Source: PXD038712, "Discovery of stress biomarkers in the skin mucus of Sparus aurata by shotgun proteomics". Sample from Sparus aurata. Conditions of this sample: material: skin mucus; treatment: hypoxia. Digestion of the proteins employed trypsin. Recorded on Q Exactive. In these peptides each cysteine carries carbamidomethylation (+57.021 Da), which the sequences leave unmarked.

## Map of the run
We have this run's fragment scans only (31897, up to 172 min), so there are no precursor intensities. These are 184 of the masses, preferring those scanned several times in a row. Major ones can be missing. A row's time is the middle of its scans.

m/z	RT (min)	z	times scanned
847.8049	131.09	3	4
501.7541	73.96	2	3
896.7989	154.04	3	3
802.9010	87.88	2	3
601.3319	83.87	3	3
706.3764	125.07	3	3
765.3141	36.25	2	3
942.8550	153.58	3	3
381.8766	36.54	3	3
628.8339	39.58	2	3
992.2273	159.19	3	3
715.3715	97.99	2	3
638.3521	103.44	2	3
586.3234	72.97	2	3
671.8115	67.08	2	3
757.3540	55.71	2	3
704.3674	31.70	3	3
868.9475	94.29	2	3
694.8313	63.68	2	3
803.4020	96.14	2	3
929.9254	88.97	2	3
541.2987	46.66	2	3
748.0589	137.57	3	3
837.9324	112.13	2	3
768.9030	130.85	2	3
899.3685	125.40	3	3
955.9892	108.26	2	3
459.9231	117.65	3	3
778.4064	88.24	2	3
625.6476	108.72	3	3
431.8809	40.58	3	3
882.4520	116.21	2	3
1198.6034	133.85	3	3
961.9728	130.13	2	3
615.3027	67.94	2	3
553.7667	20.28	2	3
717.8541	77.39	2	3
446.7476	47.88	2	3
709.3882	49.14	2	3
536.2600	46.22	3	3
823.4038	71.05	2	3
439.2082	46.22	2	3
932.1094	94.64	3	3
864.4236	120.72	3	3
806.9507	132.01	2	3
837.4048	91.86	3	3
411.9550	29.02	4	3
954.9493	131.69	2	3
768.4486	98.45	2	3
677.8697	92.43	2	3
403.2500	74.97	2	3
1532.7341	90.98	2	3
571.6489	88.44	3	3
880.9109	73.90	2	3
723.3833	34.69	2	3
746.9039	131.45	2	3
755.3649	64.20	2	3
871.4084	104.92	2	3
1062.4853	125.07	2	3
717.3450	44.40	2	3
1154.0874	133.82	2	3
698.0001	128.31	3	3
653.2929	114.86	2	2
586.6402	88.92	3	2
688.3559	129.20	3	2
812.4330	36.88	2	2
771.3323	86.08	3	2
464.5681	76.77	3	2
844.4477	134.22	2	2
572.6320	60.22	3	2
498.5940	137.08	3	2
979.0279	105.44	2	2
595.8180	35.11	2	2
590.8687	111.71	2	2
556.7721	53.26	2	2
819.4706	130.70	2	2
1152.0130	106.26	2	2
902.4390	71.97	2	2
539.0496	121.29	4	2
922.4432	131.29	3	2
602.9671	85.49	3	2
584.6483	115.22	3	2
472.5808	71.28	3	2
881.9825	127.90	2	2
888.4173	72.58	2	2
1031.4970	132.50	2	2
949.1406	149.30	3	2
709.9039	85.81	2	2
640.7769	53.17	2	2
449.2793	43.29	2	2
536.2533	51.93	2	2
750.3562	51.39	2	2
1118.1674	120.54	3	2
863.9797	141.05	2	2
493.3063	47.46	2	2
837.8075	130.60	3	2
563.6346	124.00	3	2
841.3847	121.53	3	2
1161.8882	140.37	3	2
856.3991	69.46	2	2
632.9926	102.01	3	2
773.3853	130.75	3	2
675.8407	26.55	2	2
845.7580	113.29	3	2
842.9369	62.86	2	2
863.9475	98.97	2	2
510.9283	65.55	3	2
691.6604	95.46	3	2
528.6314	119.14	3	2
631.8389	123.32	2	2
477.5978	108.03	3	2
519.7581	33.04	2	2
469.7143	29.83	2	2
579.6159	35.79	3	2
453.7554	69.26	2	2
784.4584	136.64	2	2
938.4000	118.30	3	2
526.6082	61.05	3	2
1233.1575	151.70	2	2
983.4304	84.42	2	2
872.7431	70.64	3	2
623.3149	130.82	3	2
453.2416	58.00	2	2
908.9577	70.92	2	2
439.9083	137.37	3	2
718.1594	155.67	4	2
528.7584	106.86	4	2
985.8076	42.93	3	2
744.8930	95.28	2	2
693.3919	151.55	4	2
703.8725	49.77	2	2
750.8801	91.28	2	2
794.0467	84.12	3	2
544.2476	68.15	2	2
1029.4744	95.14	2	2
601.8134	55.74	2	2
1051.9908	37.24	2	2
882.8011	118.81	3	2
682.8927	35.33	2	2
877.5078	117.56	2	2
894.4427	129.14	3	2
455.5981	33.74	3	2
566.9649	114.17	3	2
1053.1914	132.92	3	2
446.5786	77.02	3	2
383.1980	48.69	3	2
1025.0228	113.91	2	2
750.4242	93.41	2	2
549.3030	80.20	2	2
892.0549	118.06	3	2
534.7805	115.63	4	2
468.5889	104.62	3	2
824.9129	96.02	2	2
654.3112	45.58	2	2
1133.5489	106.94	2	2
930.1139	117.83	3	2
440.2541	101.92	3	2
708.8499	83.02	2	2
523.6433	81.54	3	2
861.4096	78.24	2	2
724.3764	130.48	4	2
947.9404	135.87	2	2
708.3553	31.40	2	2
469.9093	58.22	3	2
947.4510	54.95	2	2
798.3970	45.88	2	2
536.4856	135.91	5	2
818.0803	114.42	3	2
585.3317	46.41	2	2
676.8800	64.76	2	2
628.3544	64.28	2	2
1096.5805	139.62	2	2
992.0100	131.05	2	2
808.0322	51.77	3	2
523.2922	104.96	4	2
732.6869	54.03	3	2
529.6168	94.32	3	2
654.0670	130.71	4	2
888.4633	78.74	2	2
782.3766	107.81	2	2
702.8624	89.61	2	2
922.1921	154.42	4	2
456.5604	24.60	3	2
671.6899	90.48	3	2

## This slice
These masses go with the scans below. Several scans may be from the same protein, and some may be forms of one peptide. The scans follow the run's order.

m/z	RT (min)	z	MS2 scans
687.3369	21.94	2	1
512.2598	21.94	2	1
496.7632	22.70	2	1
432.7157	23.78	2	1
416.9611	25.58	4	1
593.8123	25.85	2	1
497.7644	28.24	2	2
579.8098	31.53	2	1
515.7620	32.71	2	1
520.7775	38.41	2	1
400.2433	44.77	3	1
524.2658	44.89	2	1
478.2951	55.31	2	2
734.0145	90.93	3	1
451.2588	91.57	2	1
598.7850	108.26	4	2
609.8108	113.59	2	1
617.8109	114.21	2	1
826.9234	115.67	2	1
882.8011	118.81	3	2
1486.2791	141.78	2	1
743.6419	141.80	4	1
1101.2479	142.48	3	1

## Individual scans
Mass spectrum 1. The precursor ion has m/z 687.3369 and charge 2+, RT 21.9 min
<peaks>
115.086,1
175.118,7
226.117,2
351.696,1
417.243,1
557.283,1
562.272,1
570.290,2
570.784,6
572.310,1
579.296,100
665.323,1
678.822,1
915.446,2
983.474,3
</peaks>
Matches: {"TDPQTERELER": 0.90}
Source protein: Periplakin (PPL, A0A671V0I1)
Fragment annotation:
- 579.296: y9^2+
- 175.118: y1
- 570.784: y9-17^2+
- 570.290: y9-18^2+
- 226.117: internal-PQ
- 915.446: y7-17
- 417.243: y3
- 678.822: prec-17^2+
- 351.696: y5^2+

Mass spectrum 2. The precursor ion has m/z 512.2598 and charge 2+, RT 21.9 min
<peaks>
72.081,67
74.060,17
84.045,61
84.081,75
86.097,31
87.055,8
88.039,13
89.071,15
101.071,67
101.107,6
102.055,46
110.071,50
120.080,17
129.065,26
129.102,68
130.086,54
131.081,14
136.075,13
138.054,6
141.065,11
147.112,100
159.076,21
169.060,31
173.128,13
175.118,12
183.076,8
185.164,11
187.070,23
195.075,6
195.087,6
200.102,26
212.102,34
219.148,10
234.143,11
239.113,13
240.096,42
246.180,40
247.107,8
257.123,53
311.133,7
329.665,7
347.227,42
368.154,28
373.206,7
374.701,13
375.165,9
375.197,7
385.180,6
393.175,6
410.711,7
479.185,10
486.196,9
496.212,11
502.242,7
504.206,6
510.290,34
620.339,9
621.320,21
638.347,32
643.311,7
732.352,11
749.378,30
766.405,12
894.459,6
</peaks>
Matches: {"EGAQQYTVK": 0.99}
Source protein: Periplakin (PPL, A0A671V0I1)
Fragment annotation:
- 147.112: y1
- 84.081: immonium K-17
- 129.102: y1-18
- 101.071: immonium Q
- 72.081: immonium V
- 84.045: immonium E-18
- 130.086: y1-17
- 257.123: internal-QQ
- 102.055: a1
- 240.096: b3-18
- 347.227: y3
- 246.180: y2
- 510.290: y4
- 638.347: y5
- 169.060: b2-18
- 749.378: y6-17
- 368.154: b4-18
- 129.065: internal-GA
- 200.102: internal-AQ
- 187.070: b2
- 621.320: y5-17
- 159.076: a2
- 74.060: immonium T
- 136.075: immonium Y
- 374.701: y6-18^2+
- 766.405: y6
- 496.212: b5-18
- 375.165: internal-QYT-18
- 620.339: y5-18
- 410.711: y7-17^2+
- 375.197: y6-17^2+
- 385.180: internal-GAQQ
- 393.175: internal-QYT
- 101.107: immonium K
- 894.459: y8

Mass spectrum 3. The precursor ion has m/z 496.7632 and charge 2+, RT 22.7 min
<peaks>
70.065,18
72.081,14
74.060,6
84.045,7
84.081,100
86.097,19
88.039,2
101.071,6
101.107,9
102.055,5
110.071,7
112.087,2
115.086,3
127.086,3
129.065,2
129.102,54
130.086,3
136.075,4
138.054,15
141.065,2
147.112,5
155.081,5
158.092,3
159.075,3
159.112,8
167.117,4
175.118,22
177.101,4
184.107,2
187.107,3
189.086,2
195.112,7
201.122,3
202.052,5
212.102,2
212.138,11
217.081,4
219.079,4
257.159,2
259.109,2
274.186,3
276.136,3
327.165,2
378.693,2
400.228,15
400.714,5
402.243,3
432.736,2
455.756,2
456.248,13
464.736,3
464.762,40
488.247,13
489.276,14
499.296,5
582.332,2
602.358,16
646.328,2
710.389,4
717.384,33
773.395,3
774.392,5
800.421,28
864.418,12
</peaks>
Matches: {"KM[Oxidation]DLSQVR": 0.99}
Source protein: Periplakin (PPL, A0A671V0I1)
Fragment annotation:
- 84.081: immonium K-17
- 464.762: prec-64^2+
- 717.384: y6
- 800.421: y7-64
- 175.118: y1
- 86.097: immonium L/I
- 602.358: y5
- 72.081: immonium V
- 489.276: y4
- 488.247: prec-17^2+
- 864.418: y7
- 212.138: b2-64
- 101.107: a1
- 84.045: immonium Q-17
- 101.071: immonium Q
- 158.092: y1-17
- 276.136: b2
- 274.186: y2
- 402.243: y3
- 112.087: immonium R-17
- 257.159: y2-17
- 327.165: b3-64
- 259.109: b2-17
- 88.039: immonium D
Further peaks fit a co-eluting peptide: AM[Oxidation]QM[Oxidation]VPQR [z=2] - b2 219.079, y3 400.228, y4 499.296, y5 646.328, y6 774.392

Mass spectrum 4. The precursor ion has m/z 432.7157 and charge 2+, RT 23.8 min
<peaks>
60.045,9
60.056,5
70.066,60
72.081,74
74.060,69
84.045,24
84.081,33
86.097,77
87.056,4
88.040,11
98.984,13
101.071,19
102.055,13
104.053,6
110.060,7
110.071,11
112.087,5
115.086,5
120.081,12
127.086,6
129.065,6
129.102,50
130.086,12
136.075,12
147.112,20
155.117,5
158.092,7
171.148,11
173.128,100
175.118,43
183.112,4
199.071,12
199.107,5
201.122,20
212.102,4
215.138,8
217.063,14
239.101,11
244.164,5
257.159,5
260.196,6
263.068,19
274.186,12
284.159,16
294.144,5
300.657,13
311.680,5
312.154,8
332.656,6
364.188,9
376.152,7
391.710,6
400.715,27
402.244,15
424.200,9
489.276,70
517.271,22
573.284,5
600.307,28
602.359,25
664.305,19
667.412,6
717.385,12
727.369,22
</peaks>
Compared with scan 3, this peptide measures about 128.09 Da lighter. The peaks in common include that scan's y1, y2, y3, y4, y5 and y6.
Matches: {"M[Oxidation]DLSQVR": 0.98}
Source protein: Periplakin (PPL, A0A671V0I1)
Fragment annotation:
- 86.097: immonium L/I
- 72.081: immonium V
- 489.276: y4
- 175.118: y1
- 400.715: prec-64^2+
- 602.359: y5
- 84.045: immonium Q-17
- 263.068: b2
- 101.071: immonium Q
- 402.244: y3
- 199.071: b2-64
- 717.385: y6
- 274.186: y2
- 88.040: immonium D
- 424.200: prec-17^2+
- 60.045: immonium S
- 312.154: b3-64
- 158.092: y1-17
- 376.152: b3
- 104.053: immonium M
- 112.087: immonium R-17
- 257.159: y2-17

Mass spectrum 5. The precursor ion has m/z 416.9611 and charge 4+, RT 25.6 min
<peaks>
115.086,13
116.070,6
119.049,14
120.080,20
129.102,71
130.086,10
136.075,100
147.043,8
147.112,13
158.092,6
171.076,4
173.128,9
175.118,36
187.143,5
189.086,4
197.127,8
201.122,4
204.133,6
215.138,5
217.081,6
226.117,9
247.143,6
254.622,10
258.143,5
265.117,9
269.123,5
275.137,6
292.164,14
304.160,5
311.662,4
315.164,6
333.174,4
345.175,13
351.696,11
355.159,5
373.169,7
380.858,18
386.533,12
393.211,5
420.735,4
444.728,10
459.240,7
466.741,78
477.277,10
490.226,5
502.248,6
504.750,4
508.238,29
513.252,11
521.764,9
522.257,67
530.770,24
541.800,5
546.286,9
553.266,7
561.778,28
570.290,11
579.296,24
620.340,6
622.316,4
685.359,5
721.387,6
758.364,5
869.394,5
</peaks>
Relative to scan 1, this peptide measures about 291.16 Da heavier. Shared peaks include scan 1's y1, y5^2+ and y9^2+.
Matches: {"YKTDPQTERELER": 0.99}
Source protein: Periplakin (PPL, A0A671V0I1)
Fragment annotation:
- 136.075: immonium Y
- 466.741: y7^2+
- 522.257: y8-17^2+
- 175.118: y1
- 508.238: b4
- 530.770: y8^2+
- 579.296: y9^2+
- 292.164: b2
- 345.175: internal-KTD
- 386.533: y9^3+
- 570.290: y9-18^2+
- 351.696: y5^2+
- 254.622: b4^2+
- 521.764: y8-18^2+
- 546.286: y4
- 226.117: internal-PQ
- 217.081: internal-TD
- 158.092: y1-17
- 275.137: b2-17
- 490.226: b4-18
- 393.211: b3
- 685.359: y5-17
- 304.160: y2
- 189.086: internal-TD-28

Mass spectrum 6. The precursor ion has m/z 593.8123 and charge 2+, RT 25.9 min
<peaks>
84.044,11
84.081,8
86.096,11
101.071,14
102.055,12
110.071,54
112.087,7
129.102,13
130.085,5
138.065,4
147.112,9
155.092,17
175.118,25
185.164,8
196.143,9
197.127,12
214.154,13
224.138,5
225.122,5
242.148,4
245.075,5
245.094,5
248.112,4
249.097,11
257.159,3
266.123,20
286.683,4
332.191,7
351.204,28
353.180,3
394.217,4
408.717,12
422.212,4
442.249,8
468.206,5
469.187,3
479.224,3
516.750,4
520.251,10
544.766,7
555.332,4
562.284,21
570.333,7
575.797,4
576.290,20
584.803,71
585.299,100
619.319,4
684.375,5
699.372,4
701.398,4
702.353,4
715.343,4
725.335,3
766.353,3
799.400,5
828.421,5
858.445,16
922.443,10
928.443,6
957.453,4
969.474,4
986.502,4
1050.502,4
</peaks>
Matches: {"QLEDEIQRR": 0.99}
Source protein: Periplakin (PPL, A0A671V0I1)
Fragment annotation:
- 585.299: prec-17^2+
- 584.803: prec-18^2+
- 351.204: y5^2+
- 175.118: y1
- 101.071: a1
- 214.154: a2
- 408.717: y6^2+
- 102.055: immonium E
- 86.096: immonium L/I
- 84.044: immonium E-18
- 442.249: y3-17
- 112.087: immonium R-17
- 928.443: y7-17
- 799.400: y6-17
- 468.206: b4-18
- 684.375: y5-17
- 245.075: internal-ED
- 225.122: b2-17
- 224.138: b2-18
- 701.398: y5
- 555.332: y4-17
- 242.148: b2
- 286.683: y4^2+
- 469.187: b4-17
- 353.180: b3-18

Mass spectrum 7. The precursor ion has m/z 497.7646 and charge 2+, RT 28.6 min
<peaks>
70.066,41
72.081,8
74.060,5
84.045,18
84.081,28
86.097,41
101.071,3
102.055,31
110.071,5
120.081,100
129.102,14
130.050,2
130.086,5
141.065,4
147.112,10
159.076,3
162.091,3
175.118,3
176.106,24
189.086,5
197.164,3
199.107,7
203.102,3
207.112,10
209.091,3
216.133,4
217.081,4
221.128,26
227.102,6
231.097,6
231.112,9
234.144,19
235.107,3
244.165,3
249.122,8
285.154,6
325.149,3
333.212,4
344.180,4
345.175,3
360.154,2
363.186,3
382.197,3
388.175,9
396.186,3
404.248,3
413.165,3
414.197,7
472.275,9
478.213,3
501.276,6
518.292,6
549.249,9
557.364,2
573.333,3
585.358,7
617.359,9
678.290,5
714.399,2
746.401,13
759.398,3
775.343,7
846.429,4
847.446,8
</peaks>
Matches: {"FTEVNAVSK": 0.99}
Source protein: Periplakin (PPL, A0A671V0I1)
Fragment annotation:
- 120.081: immonium F
- 102.055: immonium E
- 84.081: immonium K-17
- 221.128: a2
- 234.144: y2
- 84.045: immonium E-18
- 129.102: y1-18
- 746.401: y7
- 147.112: y1
- 617.359: y6
- 231.112: b2-18
- 847.446: y8
- 72.081: immonium V
- 249.122: b2
- 414.197: internal-EVNA
- 285.154: internal-VNA
- 518.292: y5
- 74.060: immonium T
- 130.086: y1-17
- 333.212: y3
- 216.133: y2-18
- 404.248: y4
- 360.154: b3-18

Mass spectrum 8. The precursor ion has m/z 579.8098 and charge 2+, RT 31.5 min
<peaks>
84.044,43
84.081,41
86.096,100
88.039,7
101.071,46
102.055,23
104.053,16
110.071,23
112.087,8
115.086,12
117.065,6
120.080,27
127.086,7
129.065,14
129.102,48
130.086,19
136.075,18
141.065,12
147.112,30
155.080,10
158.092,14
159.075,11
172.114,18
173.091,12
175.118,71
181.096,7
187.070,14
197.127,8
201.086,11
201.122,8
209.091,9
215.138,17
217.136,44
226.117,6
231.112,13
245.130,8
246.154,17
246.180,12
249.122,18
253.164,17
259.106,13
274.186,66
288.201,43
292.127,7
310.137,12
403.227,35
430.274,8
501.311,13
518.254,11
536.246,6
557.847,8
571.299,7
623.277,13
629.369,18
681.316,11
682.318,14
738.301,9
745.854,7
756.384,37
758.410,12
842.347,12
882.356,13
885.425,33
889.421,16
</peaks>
Matches: {"LREELDEVR": 0.99}
Source protein: Periplakin (PPL, A0A671V0I1)
Fragment annotation:
- 86.096: immonium L/I
- 175.118: y1
- 274.186: y2
- 84.044: immonium E-18
- 756.384: b6
- 403.227: y3
- 885.425: b7
- 102.055: immonium E
- 253.164: b2-17
- 889.421: y7
- 158.092: y1-17
- 518.254: y4
- 112.087: immonium R-17
- 88.039: immonium D

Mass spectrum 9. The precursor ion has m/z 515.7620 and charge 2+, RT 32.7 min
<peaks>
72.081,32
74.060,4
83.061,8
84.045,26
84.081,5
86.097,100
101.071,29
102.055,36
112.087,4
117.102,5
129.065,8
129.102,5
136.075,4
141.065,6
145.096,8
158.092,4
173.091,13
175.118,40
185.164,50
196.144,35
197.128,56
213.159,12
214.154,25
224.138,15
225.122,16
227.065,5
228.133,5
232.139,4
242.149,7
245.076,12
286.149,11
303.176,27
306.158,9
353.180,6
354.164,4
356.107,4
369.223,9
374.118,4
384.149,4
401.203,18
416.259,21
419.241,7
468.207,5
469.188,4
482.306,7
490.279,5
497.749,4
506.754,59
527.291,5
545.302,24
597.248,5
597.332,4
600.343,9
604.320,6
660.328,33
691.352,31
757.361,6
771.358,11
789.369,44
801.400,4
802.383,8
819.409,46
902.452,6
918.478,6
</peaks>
Against scan 6, the neutral mass is about 156.10 Da lighter. Shared peaks include that scan's b2 and y1. Moved by the same mass: that scan's y5 to 545.302 (y4 here).
Matches: {"QLEDEIQR": 0.99}
Source protein: Periplakin (PPL, A0A671V0I1)
Fragment annotation:
- 86.097: immonium L/I
- 506.754: prec-18^2+
- 789.369: y6
- 175.118: y1
- 102.055: immonium E
- 660.328: y5
- 101.071: a1
- 303.176: y2
- 84.045: immonium E-18
- 214.154: a2
- 545.302: y4
- 416.259: y3
- 225.122: b2-17
- 224.138: b2-18
- 245.076: internal-ED
- 771.358: y6-18
- 286.149: y2-17
- 242.149: b2
- 902.452: y7
- 353.180: b3-18
- 227.065: internal-ED-18
- 527.291: y4-18
- 468.207: b4-18
- 597.248: b5-18
- 356.107: internal-EDE-18
- 354.164: b3-17
- 469.188: b4-17
- 158.092: y1-17
- 374.118: internal-EDE
- 112.087: immonium R-17
Further peaks fit a co-eluting peptide: IVQSNAIMR [z=2] - b2 213.159, y2 306.158, y3 419.241, y4 490.279, y5 604.320, y6 691.352, y7 819.409, y8 918.478

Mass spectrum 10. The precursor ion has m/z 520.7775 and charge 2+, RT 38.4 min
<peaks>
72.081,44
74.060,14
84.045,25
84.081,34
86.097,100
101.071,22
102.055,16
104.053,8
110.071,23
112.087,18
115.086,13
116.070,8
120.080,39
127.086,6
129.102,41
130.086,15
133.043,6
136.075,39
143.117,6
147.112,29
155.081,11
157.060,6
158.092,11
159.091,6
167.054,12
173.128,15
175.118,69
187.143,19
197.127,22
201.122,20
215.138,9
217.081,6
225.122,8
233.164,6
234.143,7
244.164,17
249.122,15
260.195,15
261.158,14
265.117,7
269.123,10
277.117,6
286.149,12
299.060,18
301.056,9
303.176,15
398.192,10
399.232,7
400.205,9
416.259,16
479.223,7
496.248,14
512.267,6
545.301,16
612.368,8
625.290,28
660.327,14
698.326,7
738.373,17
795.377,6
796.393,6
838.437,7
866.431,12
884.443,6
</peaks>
Matches: {"[Gln->pyro-Glu]-QLRDEIQR": 0.99}
Source protein: Periplakin (PPL, A0A671V0I1)
Fragment annotation:
- 86.097: immonium L/I
- 175.118: y1
- 625.290: b5
- 84.045: a1
- 101.071: immonium Q
- 197.127: a2
- 112.087: immonium R-17
- 738.373: b6
- 102.055: immonium E
- 416.259: y3
- 545.301: y4
- 303.176: y2
- 496.248: b4
- 660.327: y5
- 866.431: b7
- 286.149: y2-17
- 158.092: y1-17
- 400.205: y6-17^2+
- 225.122: b2
- 399.232: y3-17
- 479.223: b4-17
- 838.437: a7
- 512.267: prec-17^2+

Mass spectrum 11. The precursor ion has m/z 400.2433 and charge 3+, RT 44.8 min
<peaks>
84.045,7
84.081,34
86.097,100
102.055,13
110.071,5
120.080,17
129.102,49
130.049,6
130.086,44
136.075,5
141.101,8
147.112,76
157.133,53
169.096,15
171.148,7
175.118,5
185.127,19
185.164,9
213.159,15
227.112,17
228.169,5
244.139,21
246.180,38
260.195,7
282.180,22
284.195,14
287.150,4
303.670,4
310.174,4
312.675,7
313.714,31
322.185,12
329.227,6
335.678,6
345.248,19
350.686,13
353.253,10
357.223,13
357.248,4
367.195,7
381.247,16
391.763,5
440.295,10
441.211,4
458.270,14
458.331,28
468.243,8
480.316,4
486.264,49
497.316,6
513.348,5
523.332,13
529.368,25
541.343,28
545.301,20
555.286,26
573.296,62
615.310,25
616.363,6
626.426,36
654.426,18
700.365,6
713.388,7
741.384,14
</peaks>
Matches: {"SRLESPALVVK": 0.99}
Source protein: Periplakin (PPL, A0A671V0I1)
Fragment annotation:
- 86.097: immonium L/I
- 147.112: y1
- 573.296: b5
- 157.133: internal-AL-28
- 129.102: y1-18
- 486.264: b4
- 130.086: y1-17
- 246.180: y2
- 626.426: y6
- 84.081: immonium K-17
- 313.714: y6^2+
- 458.331: y4
- 555.286: b5-18
- 529.368: y5
- 282.180: internal-PAL
- 244.139: b2
- 545.301: a5
- 345.248: y3
- 185.127: internal-AL
- 227.112: b2-17
- 381.247: internal-PALV
- 169.096: internal-PA
- 213.159: internal-LV
- 458.270: a4
- 284.195: internal-ALV
- 741.384: b7
- 102.055: immonium E
- 357.223: b3
- 185.164: internal-LV-28
- 141.101: internal-PA-28
- 84.045: immonium E-18
- 713.388: a7
- 329.227: a3
- 335.678: b6^2+
- 228.169: y2-18
- 287.150: b5^2+
- 480.316: internal-PALVV

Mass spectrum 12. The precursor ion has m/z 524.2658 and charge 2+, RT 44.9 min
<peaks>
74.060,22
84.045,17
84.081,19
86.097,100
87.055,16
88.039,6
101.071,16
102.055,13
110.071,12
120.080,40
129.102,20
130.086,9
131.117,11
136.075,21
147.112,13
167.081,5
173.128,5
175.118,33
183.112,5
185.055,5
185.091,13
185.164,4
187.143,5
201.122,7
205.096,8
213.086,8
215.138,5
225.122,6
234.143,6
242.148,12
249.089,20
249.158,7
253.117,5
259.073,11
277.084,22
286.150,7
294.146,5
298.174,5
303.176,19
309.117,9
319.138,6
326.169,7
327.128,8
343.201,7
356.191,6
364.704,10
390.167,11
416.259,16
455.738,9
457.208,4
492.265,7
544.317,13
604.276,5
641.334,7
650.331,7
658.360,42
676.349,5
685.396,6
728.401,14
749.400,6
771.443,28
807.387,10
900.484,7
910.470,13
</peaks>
Matches: {"M[Oxidation]ELNQLQR": 0.99}
Source protein: Periplakin (PPL, A0A671V0I1)
Fragment annotation:
- 86.097: immonium L/I
- 658.360: y5
- 175.118: y1
- 771.443: y6
- 277.084: b2
- 249.089: a2
- 303.176: y2
- 84.045: immonium E-18
- 101.071: immonium Q
- 416.259: y3
- 87.055: immonium N
- 544.317: y4
- 102.055: immonium E
- 242.148: internal-QL
- 259.073: b2-18
- 390.167: b3
- 213.086: b2-64
- 326.169: b3-64
- 286.150: y2-17
- 900.484: y7
- 641.334: y5-17
- 492.265: prec-64^2+
- 356.191: internal-LNQ

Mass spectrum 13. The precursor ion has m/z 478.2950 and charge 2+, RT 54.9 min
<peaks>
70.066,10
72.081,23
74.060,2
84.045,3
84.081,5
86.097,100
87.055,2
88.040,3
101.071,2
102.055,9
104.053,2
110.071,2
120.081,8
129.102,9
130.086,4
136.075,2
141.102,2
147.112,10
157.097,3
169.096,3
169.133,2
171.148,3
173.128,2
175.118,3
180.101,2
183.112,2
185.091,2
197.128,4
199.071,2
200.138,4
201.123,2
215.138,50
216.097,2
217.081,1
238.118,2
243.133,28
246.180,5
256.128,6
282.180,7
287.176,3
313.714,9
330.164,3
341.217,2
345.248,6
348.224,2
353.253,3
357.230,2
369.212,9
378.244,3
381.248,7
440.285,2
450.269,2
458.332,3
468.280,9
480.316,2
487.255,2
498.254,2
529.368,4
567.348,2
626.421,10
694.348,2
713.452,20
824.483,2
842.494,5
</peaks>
Relative to scan 11, this peptide measures about 243.13 Da lighter. Recurring here: that scan's y1, y2, y3, y4, y5, y6 and y6^2+. Moved by the same mass: that scan's b4 to 243.133 (b2 here), b5 to 330.164 (b3 here), b7 to 498.254 (b5 here).
Matches: {"LESPALVVK": 0.99}
Source protein: Periplakin (PPL, A0A671V0I1)
Fragment annotation:
- 86.097: immonium L/I
- 215.138: a2
- 243.133: b2
- 72.081: immonium V
- 713.452: y7
- 626.421: y6
- 147.112: y1
- 70.066: immonium P
- 102.055: immonium E
- 369.212: internal-SPAL
- 313.714: y6^2+
- 129.102: y1-18
- 282.180: internal-PAL
- 381.248: internal-PALV
- 345.248: y3
- 256.128: internal-SPA
- 246.180: y2
- 84.081: immonium K-17
- 842.494: y8
- 130.086: y1-17
- 529.368: y5
- 458.332: y4
- 169.096: internal-PA
- 157.097: internal-SP-28
- 84.045: immonium E-18
- 330.164: b3
- 185.091: internal-SP
- 824.483: y8-18
- 480.316: internal-PALVV
- 238.118: internal-SPA-18
- 348.224: y7-18^2+
- 199.071: internal-ES-18
- 357.230: y7^2+
- 141.102: internal-PA-28
- 498.254: b5
- 217.081: internal-ES

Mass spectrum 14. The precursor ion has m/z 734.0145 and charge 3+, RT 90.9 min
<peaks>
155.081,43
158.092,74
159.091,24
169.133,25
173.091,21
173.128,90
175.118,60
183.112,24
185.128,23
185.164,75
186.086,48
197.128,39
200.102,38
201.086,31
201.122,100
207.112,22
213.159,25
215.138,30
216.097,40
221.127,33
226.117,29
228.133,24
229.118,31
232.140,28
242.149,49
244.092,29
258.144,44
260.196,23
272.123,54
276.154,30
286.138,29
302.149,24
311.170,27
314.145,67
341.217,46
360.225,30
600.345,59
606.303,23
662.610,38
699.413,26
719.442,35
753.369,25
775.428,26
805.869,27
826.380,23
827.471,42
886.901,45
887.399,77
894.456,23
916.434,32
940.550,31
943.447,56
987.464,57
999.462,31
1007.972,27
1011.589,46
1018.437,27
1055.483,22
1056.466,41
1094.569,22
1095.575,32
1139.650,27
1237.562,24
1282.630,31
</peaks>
Matches: {"NAQLYQQAVRDYENETEK as its M+1 isotope": 0.45, "NAQLYQQAVRDYEN[Deamidated]ETEK": 0.10}
Source protein: Periplakin (PPL, A0A671V0I1), if the peptide is right
Fragment annotation, taking the likeliest candidate:
- 887.399: y14^2+ iso1
- 158.092: a2
- 314.145: b3
- 943.447: y15^2+
- 186.086: b2
- 886.901: y14^2+
- 258.144: y2-18
- 276.154: y2

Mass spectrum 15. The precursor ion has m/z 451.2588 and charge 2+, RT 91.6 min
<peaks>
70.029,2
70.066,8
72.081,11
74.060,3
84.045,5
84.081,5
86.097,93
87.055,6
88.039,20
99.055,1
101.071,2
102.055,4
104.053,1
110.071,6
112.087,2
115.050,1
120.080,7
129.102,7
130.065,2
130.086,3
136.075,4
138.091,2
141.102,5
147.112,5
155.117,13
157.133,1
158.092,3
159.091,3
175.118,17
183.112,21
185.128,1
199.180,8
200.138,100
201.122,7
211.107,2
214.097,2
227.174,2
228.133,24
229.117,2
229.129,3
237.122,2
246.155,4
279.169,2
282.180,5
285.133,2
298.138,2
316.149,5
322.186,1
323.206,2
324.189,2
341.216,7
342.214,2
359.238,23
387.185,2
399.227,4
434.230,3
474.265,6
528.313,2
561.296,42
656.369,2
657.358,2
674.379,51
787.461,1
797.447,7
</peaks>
Matches: {"NLLSDLAR": 0.99}
Source protein: Periplakin (PPL, A0A671V0I1)
Fragment annotation:
- 200.138: a2
- 86.097: immonium L/I
- 674.379: y6
- 561.296: y5
- 228.133: b2
- 359.238: y3
- 183.112: internal-LS-18
- 88.039: immonium D
- 175.118: y1
- 199.180: internal-LL-28
- 341.216: b3
- 201.122: internal-LS
- 87.055: a1
- 474.265: y4
- 316.149: internal-LSD
- 246.155: y2
- 229.129: y2-17
- 158.092: y1-17
- 323.206: b3-18
- 227.174: internal-LL
- 324.189: b3-17
- 229.117: internal-DL
- 342.214: y3-17
- 112.087: immonium R-17
- 211.107: b2-17
- 387.185: internal-SDLA
- 298.138: internal-LSD-18
- 657.358: y6-17
- 157.133: internal-LA-28
- 787.461: y7
- 185.128: internal-LA

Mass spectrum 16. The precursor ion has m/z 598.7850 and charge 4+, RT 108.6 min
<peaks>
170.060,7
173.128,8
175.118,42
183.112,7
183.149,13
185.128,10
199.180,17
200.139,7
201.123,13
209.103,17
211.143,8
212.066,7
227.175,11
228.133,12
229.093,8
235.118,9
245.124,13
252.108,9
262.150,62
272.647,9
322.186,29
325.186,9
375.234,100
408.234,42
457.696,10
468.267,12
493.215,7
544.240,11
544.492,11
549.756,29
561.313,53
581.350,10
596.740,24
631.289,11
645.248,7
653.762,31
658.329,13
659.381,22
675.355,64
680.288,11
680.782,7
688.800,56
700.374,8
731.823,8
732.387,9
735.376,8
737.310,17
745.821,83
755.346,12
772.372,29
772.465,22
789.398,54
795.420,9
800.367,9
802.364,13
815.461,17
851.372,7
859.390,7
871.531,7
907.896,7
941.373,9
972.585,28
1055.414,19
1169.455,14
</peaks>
Matches: {"IAHNNYRNDYDNLNNWLSR": 0.99}
Source protein: Periplakin (PPL, A0A671V0I1)
Fragment annotation:
- 375.234: y3
- 745.821: b12^2+
- 675.355: y5
- 262.150: y2
- 688.800: b11^2+
- 789.398: y6
- 561.313: y4
- 175.118: y1
- 772.372: y6-17
- 549.756: b9^2+
- 322.186: b3
- 209.103: internal-AH
- 737.310: b12-17^2+
- 658.329: y5-17
- 201.123: internal-LS
- 802.364: b13^2+
- 245.124: y2-17
- 228.133: internal-NL
- 680.288: b11-17^2+
- 631.289: b10^2+
- 185.128: b2
- 252.108: internal-HN
- 272.647: y4-17^2+
- 173.128: internal-LS-28
- 229.093: internal-NN
- 859.390: b14^2+
- 907.896: b15-17^2+
- 183.112: internal-LS-18
- 200.139: internal-NL-28

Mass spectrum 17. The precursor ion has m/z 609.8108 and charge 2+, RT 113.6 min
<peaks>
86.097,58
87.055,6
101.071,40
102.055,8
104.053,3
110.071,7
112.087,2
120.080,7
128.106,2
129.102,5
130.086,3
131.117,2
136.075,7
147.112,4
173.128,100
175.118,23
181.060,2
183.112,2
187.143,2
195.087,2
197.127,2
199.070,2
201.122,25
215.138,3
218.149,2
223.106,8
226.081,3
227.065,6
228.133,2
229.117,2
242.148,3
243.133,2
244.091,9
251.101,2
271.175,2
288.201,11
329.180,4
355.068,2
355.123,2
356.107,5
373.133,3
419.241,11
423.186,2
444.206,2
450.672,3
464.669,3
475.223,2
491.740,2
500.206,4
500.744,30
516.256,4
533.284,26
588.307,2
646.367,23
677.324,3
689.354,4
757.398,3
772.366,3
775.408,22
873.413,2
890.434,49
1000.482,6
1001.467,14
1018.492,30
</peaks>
Matches: {"SLQDELNMLR": 0.99}
Source protein: Periplakin (PPL, A0A671V0I1)
Fragment annotation:
- 173.128: a2
- 86.097: immonium L/I
- 890.434: y7
- 101.071: immonium Q
- 500.744: y8-18^2+
- 1018.492: y8
- 533.284: y4
- 201.122: b2
- 646.367: y5
- 175.118: y1
- 775.408: y6
- 1001.467: y8-17
- 419.241: y3
- 288.201: y2
- 244.091: internal-QD
- 102.055: immonium E
- 87.055: immonium N
- 1000.482: y8-18
- 516.256: y4-17
- 329.180: b3
- 242.148: internal-LQ
- 104.053: immonium M
- 757.398: y6-18
- 373.133: internal-QDE
- 215.138: internal-EL-28
- 271.175: y2-17
- 228.133: internal-LN
- 873.413: y7-17
- 444.206: b4
- 355.123: internal-QDE-18
- 243.133: internal-EL
- 183.112: b2-18
- 112.087: immonium R-17

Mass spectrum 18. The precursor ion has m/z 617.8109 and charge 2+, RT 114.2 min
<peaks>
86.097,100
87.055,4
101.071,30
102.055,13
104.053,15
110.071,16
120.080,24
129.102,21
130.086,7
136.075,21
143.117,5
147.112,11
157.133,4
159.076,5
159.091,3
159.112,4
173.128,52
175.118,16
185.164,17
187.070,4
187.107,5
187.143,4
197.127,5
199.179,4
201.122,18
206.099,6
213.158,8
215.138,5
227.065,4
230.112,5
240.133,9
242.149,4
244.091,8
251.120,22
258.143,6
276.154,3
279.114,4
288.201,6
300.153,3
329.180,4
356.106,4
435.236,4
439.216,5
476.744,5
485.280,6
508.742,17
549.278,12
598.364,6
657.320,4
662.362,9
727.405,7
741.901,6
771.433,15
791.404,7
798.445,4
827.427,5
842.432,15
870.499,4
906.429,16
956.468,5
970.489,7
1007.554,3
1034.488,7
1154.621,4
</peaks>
Relative to scan 17, the neutral mass is about 16.00 Da heavier. The peaks in common include scan 17's b2, b3, y1 and y2. Shifted by that mass: that scan's y3 to 435.236, y4 to 549.278, y5 to 662.362, y6 to 791.404, y7 to 906.429.
Matches: {"SLQDELNM[Oxidation]LR": 0.99}
Source protein: Periplakin (PPL, A0A671V0I1)
Fragment annotation:
- 86.097: immonium L/I
- 173.128: a2
- 101.071: immonium Q
- 201.122: b2
- 508.742: y8-18^2+
- 906.429: y7
- 175.118: y1
- 104.053: immonium M
- 842.432: y7-64
- 102.055: immonium E
- 549.278: y4
- 662.362: y5
- 244.091: internal-QD
- 1034.488: y8
- 970.489: y8-64
- 791.404: y6
- 727.405: y6-64
- 288.201: y2
- 485.280: y4-64
- 598.364: y5-64
- 87.055: immonium N
- 435.236: y3
- 242.149: internal-LQ
- 329.180: b3

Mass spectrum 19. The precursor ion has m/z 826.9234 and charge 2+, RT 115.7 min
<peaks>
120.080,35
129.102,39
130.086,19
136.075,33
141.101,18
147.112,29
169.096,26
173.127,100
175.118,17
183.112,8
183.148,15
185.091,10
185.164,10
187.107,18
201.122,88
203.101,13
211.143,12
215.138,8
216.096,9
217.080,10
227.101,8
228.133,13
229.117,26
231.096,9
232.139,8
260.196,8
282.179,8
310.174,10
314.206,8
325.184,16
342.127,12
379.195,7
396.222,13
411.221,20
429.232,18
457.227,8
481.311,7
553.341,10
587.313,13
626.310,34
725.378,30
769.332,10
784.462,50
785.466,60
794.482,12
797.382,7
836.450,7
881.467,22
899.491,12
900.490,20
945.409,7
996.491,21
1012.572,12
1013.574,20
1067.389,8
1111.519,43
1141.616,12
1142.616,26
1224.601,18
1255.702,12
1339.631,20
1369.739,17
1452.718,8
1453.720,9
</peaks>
Matches: {"SILDLDDGVVSQTYK": 0.99}
Source protein: Periplakin (PPL, A0A671V0I1)
Fragment annotation:
- 173.127: a2
- 201.122: b2
- 1111.519: y10
- 129.102: y1-18
- 626.310: y5
- 136.075: immonium Y
- 725.378: y6
- 147.112: y1
- 229.117: internal-LD
- 169.096: internal-VS-18
- 881.467: y8
- 996.491: y9
- 1339.631: y12
- 411.221: y3
- 130.086: y1-17
- 187.107: internal-VS
- 1224.601: y11
- 429.232: b4
- 310.174: y2
- 1453.720: y13 iso1
- 216.096: internal-SQ
- 1452.718: y13
- 314.206: b3
- 183.112: b2-18
- 457.227: internal-LDLD

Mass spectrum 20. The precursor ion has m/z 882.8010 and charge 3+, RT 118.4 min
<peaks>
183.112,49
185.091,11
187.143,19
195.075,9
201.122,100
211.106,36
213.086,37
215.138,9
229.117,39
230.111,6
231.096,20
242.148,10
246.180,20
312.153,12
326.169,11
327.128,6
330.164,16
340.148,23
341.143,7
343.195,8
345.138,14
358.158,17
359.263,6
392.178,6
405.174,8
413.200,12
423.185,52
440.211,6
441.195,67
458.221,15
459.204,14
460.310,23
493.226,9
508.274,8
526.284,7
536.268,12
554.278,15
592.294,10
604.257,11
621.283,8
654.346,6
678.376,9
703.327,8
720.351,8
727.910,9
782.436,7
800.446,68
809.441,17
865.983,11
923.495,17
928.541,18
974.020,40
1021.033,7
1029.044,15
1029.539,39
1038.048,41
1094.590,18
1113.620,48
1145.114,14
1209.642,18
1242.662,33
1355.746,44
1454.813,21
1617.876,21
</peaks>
Matches: {"EVETIQTDIYVLEGQKPQDTIVK": 0.99}
Source protein: Periplakin (PPL, A0A671V0I1)
Fragment annotation:
- 201.122: a2
- 800.446: y7
- 441.195: b4-18
- 1113.620: y10
- 1355.746: y12
- 1038.048: y18^2+
- 974.020: y17^2+
- 229.117: b2
- 1029.539: y18-17^2+
- 213.086: internal-ET-18
- 211.106: b2-18
- 1242.662: y11
- 340.148: b3-18
- 460.310: y4
- 1617.876: y14
- 1454.813: y13
- 246.180: y2
- 231.096: internal-ET
- 187.143: internal-TI-28
- 1094.590: y19^2+
- 1209.642: y21^2+
- 928.541: y8
- 358.158: b3
- 809.441: y14^2+
- 923.495: y16^2+
- 330.164: a3
- 1029.044: y18-18^2+
- 458.221: internal-IQTD
- 554.278: b5-18
- 459.204: b4
- 1145.114: y20^2+
- 345.138: internal-QTD
- 865.983: y15^2+
- 242.148: internal-IQ
- 678.376: y12^2+
- 493.226: internal-TDIY
- 215.138: internal-TI
- 727.910: y13^2+
- 343.195: y6-18^2+
- 341.143: internal-PQD
- 782.436: y7-18
- 230.111: internal-QT
- 327.128: internal-QTD-18
- 654.346: internal-PQDTIV
- 392.178: internal-DIY
- 359.263: y3

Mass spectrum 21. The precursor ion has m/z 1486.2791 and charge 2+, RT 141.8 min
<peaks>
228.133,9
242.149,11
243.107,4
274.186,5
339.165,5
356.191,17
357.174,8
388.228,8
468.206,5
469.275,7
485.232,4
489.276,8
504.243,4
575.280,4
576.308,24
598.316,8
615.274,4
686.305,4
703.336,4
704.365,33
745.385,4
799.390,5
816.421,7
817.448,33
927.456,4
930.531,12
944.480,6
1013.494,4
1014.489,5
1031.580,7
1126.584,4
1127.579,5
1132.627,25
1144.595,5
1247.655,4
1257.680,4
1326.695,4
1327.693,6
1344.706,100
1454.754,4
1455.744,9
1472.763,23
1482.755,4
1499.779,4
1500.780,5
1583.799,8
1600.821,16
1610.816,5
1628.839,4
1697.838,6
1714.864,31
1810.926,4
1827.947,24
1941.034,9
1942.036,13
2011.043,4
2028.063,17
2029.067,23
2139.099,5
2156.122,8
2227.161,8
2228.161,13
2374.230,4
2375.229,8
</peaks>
Matches: {"LQNLEFAQSLLNQQPDTTIIQSTNVR": 0.99}
Source protein: Periplakin (PPL, A0A671V0I1)
Fragment annotation:
- 1344.706: y12
- 704.365: y6
- 817.448: y7
- 1714.864: y15
- 1132.627: y10
- 1827.947: y16
- 576.308: y5
- 1472.763: y13
- 2029.067: y18 iso1
- 356.191: b3
- 2028.063: y18
- 1600.821: y14
- 1942.036: y17 iso1
- 2228.161: y20 iso1
- 930.531: y8
- 242.149: b2
- 1941.034: y17
- 1455.744: y13-17
- 228.133: internal-NL
- 2156.122: y19
- 1583.799: y14-17
- 2227.161: y20
- 489.276: y4
- 598.316: b5
- 357.174: internal-NLE
- 388.228: y3
- 2375.229: y21 iso1
- 816.421: b7
- 1031.580: y9
- 469.275: b4
- 1697.838: y15-17
- 944.480: b8
- 1327.693: y12-18 iso1
- 1144.595: b10
- 1127.579: b10-18 iso1
- 339.165: b3-17
- 1500.780: b13 iso1
- 1014.489: b9-17
- 2139.099: y19-17
- 799.390: b7-17
- 274.186: y2
- 1610.816: b14-17
- 2374.230: y21
- 1326.695: y12-18
- 1454.754: y13-18
- 485.232: internal-QNLE
- 745.385: b6
- 1247.655: y11
- 1126.584: b10-18
- 1499.779: b13
- 243.107: internal-QN
- 1257.680: b11
- 927.456: b8-17
- 1810.926: y16-17
- 1482.755: b13-17
- 504.243: internal-NLEF
- 1013.494: b9-18
- 2011.043: y18-17

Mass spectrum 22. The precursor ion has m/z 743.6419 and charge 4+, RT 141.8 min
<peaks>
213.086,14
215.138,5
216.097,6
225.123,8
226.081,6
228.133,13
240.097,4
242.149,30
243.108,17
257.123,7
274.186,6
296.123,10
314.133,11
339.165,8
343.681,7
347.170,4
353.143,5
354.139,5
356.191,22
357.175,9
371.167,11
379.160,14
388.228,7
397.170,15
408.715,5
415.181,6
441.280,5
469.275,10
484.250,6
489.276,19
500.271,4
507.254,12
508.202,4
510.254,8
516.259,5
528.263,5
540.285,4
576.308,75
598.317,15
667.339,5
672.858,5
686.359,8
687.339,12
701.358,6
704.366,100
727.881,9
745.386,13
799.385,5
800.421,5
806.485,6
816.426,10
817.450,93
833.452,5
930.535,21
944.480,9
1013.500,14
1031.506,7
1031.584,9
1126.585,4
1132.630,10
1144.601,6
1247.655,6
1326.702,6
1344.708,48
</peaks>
The same neutral mass as scan 21, at another charge and at about the same time. The peaks in common include that scan's y5, y6, y7, y8, y9, y10, y11 and y12.
Matches: {"LQNLEFAQSLLNQQPDTTIIQSTNVR": 0.99}
Source protein: Periplakin (PPL, A0A671V0I1)
Fragment annotation:
- 704.366: y6
- 817.450: y7
- 576.308: y5
- 1344.708: y12
- 242.149: b2
- 356.191: b3
- 930.535: y8
- 489.276: y4
- 243.108: internal-QN
- 598.317: b5
- 1013.500: b9-18
- 213.086: internal-PD
- 228.133: internal-NL
- 745.386: b6
- 687.339: y6-17
- 371.167: internal-NQQ
- 314.133: internal-PDT
- 469.275: b4
- 816.426: b7
- 1132.630: y10
- 296.123: internal-PDT-18
- 727.881: y13-18^2+
- 1031.584: y9
- 357.175: internal-NLE
- 944.480: b8
- 339.165: b3-17
- 686.359: y6-18
- 225.123: b2-17
- 1031.506: b9
- 343.681: y6-18^2+
- 257.123: internal-QQ
- 388.228: y3
- 484.250: internal-LNQQ
- 216.097: internal-QS
- 274.186: y2
- 415.181: internal-PDTT
- 1144.601: b10
- 1247.655: y11
- 1326.702: y12-18
- 528.263: internal-PDTTI
- 215.138: internal-TI
- 800.421: y7-17
- 441.280: a4
- 672.858: y12^2+
- 1126.585: b10-18
- 347.170: internal-FAQ

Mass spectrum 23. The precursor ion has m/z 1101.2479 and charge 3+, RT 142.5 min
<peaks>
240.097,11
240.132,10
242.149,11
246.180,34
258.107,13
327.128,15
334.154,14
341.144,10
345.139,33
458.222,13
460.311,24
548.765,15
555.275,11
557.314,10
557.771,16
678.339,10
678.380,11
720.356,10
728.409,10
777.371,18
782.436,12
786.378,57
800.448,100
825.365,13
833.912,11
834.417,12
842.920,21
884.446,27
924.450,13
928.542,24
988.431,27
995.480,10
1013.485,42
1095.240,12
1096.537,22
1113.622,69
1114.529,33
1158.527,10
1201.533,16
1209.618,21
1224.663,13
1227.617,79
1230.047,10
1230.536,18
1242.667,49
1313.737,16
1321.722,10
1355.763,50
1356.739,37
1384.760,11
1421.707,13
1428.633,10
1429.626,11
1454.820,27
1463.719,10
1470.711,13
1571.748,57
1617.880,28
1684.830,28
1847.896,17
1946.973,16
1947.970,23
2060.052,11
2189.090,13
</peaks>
Relative to scan 20, this peptide measures about 655.34 Da heavier. The peaks in common include scan 20's y4, y7, y8, y10, y11, y12^2+, y13 and y14. Shifted by that mass: that scan's b2 to 884.446 (b7 here), b3 to 1013.485 (b8 here), b4 to 1114.529 (b9 here).
Matches: {"EQLEREVETIQTDIYVLEGQKPQDTIVK": 0.99}
Source protein: Periplakin (PPL, A0A671V0I1)
Fragment annotation:
- 800.448: y7
- 1227.617: b10
- 1113.622: y10
- 786.378: b13^2+
- 1571.748: b13
- 1242.667: y11
- 1013.485: b8
- 246.180: y2
- 1114.529: b9
- 345.139: internal-QTD
- 1684.830: b14
- 1617.880: y14
- 1454.820: y13
- 884.446: b7
- 928.542: y8
- 460.311: y4
- 1947.970: b16 iso1
- 842.920: b14^2+
- 777.371: b13-18^2+
- 1847.896: b15
- 557.771: b9^2+
- 1946.973: b16
- 327.128: internal-QTD-18
- 548.765: b9-18^2+
- 458.222: internal-IQTD
- 258.107: b2
- 1421.707: b24^2+
- 924.450: b15^2+
- 2189.090: b18
- 1224.663: y11-18
- 1095.240: prec-18^3+
- 834.417: b14-18^2+ iso1
- 782.436: y7-18
- 2060.052: b17
- 555.275: internal-PQDTI
- 678.380: y12^2+
- 240.097: b2-18
- 242.149: internal-QL
- 833.912: b14-18^2+
- 341.144: internal-PQD
- 720.356: b12-17^2+
- 678.339: b11^2+
- 557.314: y10^2+
- 995.480: b8-18
- 1463.719: b25-17^2+

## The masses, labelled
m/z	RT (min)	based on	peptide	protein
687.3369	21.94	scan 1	TDPQTERELER	PPL
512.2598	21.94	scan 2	EGAQQYTVK	PPL
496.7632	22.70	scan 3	KM[Oxidation]DLSQVR	PPL
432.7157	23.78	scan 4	M[Oxidation]DLSQVR	PPL
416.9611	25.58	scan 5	YKTDPQTERELER	PPL
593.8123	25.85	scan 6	QLEDEIQRR	PPL
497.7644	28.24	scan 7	FTEVNAVSK	PPL
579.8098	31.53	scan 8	LREELDEVR	PPL
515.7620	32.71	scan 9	QLEDEIQR	PPL
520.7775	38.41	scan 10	[Gln->pyro-Glu]-QLRDEIQR	PPL
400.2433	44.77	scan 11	SRLESPALVVK	PPL
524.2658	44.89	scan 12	M[Oxidation]ELNQLQR	PPL
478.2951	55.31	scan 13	LESPALVVK	PPL
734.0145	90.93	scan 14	NAQLYQQAVRDYENETEK as its M+1 isotope (only a guess)	PPL, if the peptide is right
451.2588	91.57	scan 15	NLLSDLAR	PPL
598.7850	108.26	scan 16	IAHNNYRNDYDNLNNWLSR	PPL
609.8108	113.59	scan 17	SLQDELNMLR	PPL
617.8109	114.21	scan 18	SLQDELNM[Oxidation]LR	PPL
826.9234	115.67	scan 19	SILDLDDGVVSQTYK	PPL
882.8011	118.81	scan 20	EVETIQTDIYVLEGQKPQDTIVK	PPL
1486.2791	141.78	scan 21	LQNLEFAQSLLNQQPDTTIIQSTNVR	PPL
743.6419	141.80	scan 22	LQNLEFAQSLLNQQPDTTIIQSTNVR	PPL
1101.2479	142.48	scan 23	EQLEREVETIQTDIYVLEGQKPQDTIVK	PPL

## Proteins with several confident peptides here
- Scans 1, 2, 3, 4, 5, 6, 7, 8, 9, 10, 11, 12, 13, 15, 16, 17, 18, 19, 20, 21, 22 and 23: 20 peptides of Periplakin (PPL, A0A671V0I1). These scans cover residues 730-748, 772-779, 810-824, 826-836, 846-854, 857-882, 899-935, 988-996, 1014-1022, 1212-1221, 1239-1251, 1272-1279, 1341-1348 and 1388-1395 of its 1758 residues. Scan 14 may belong here too.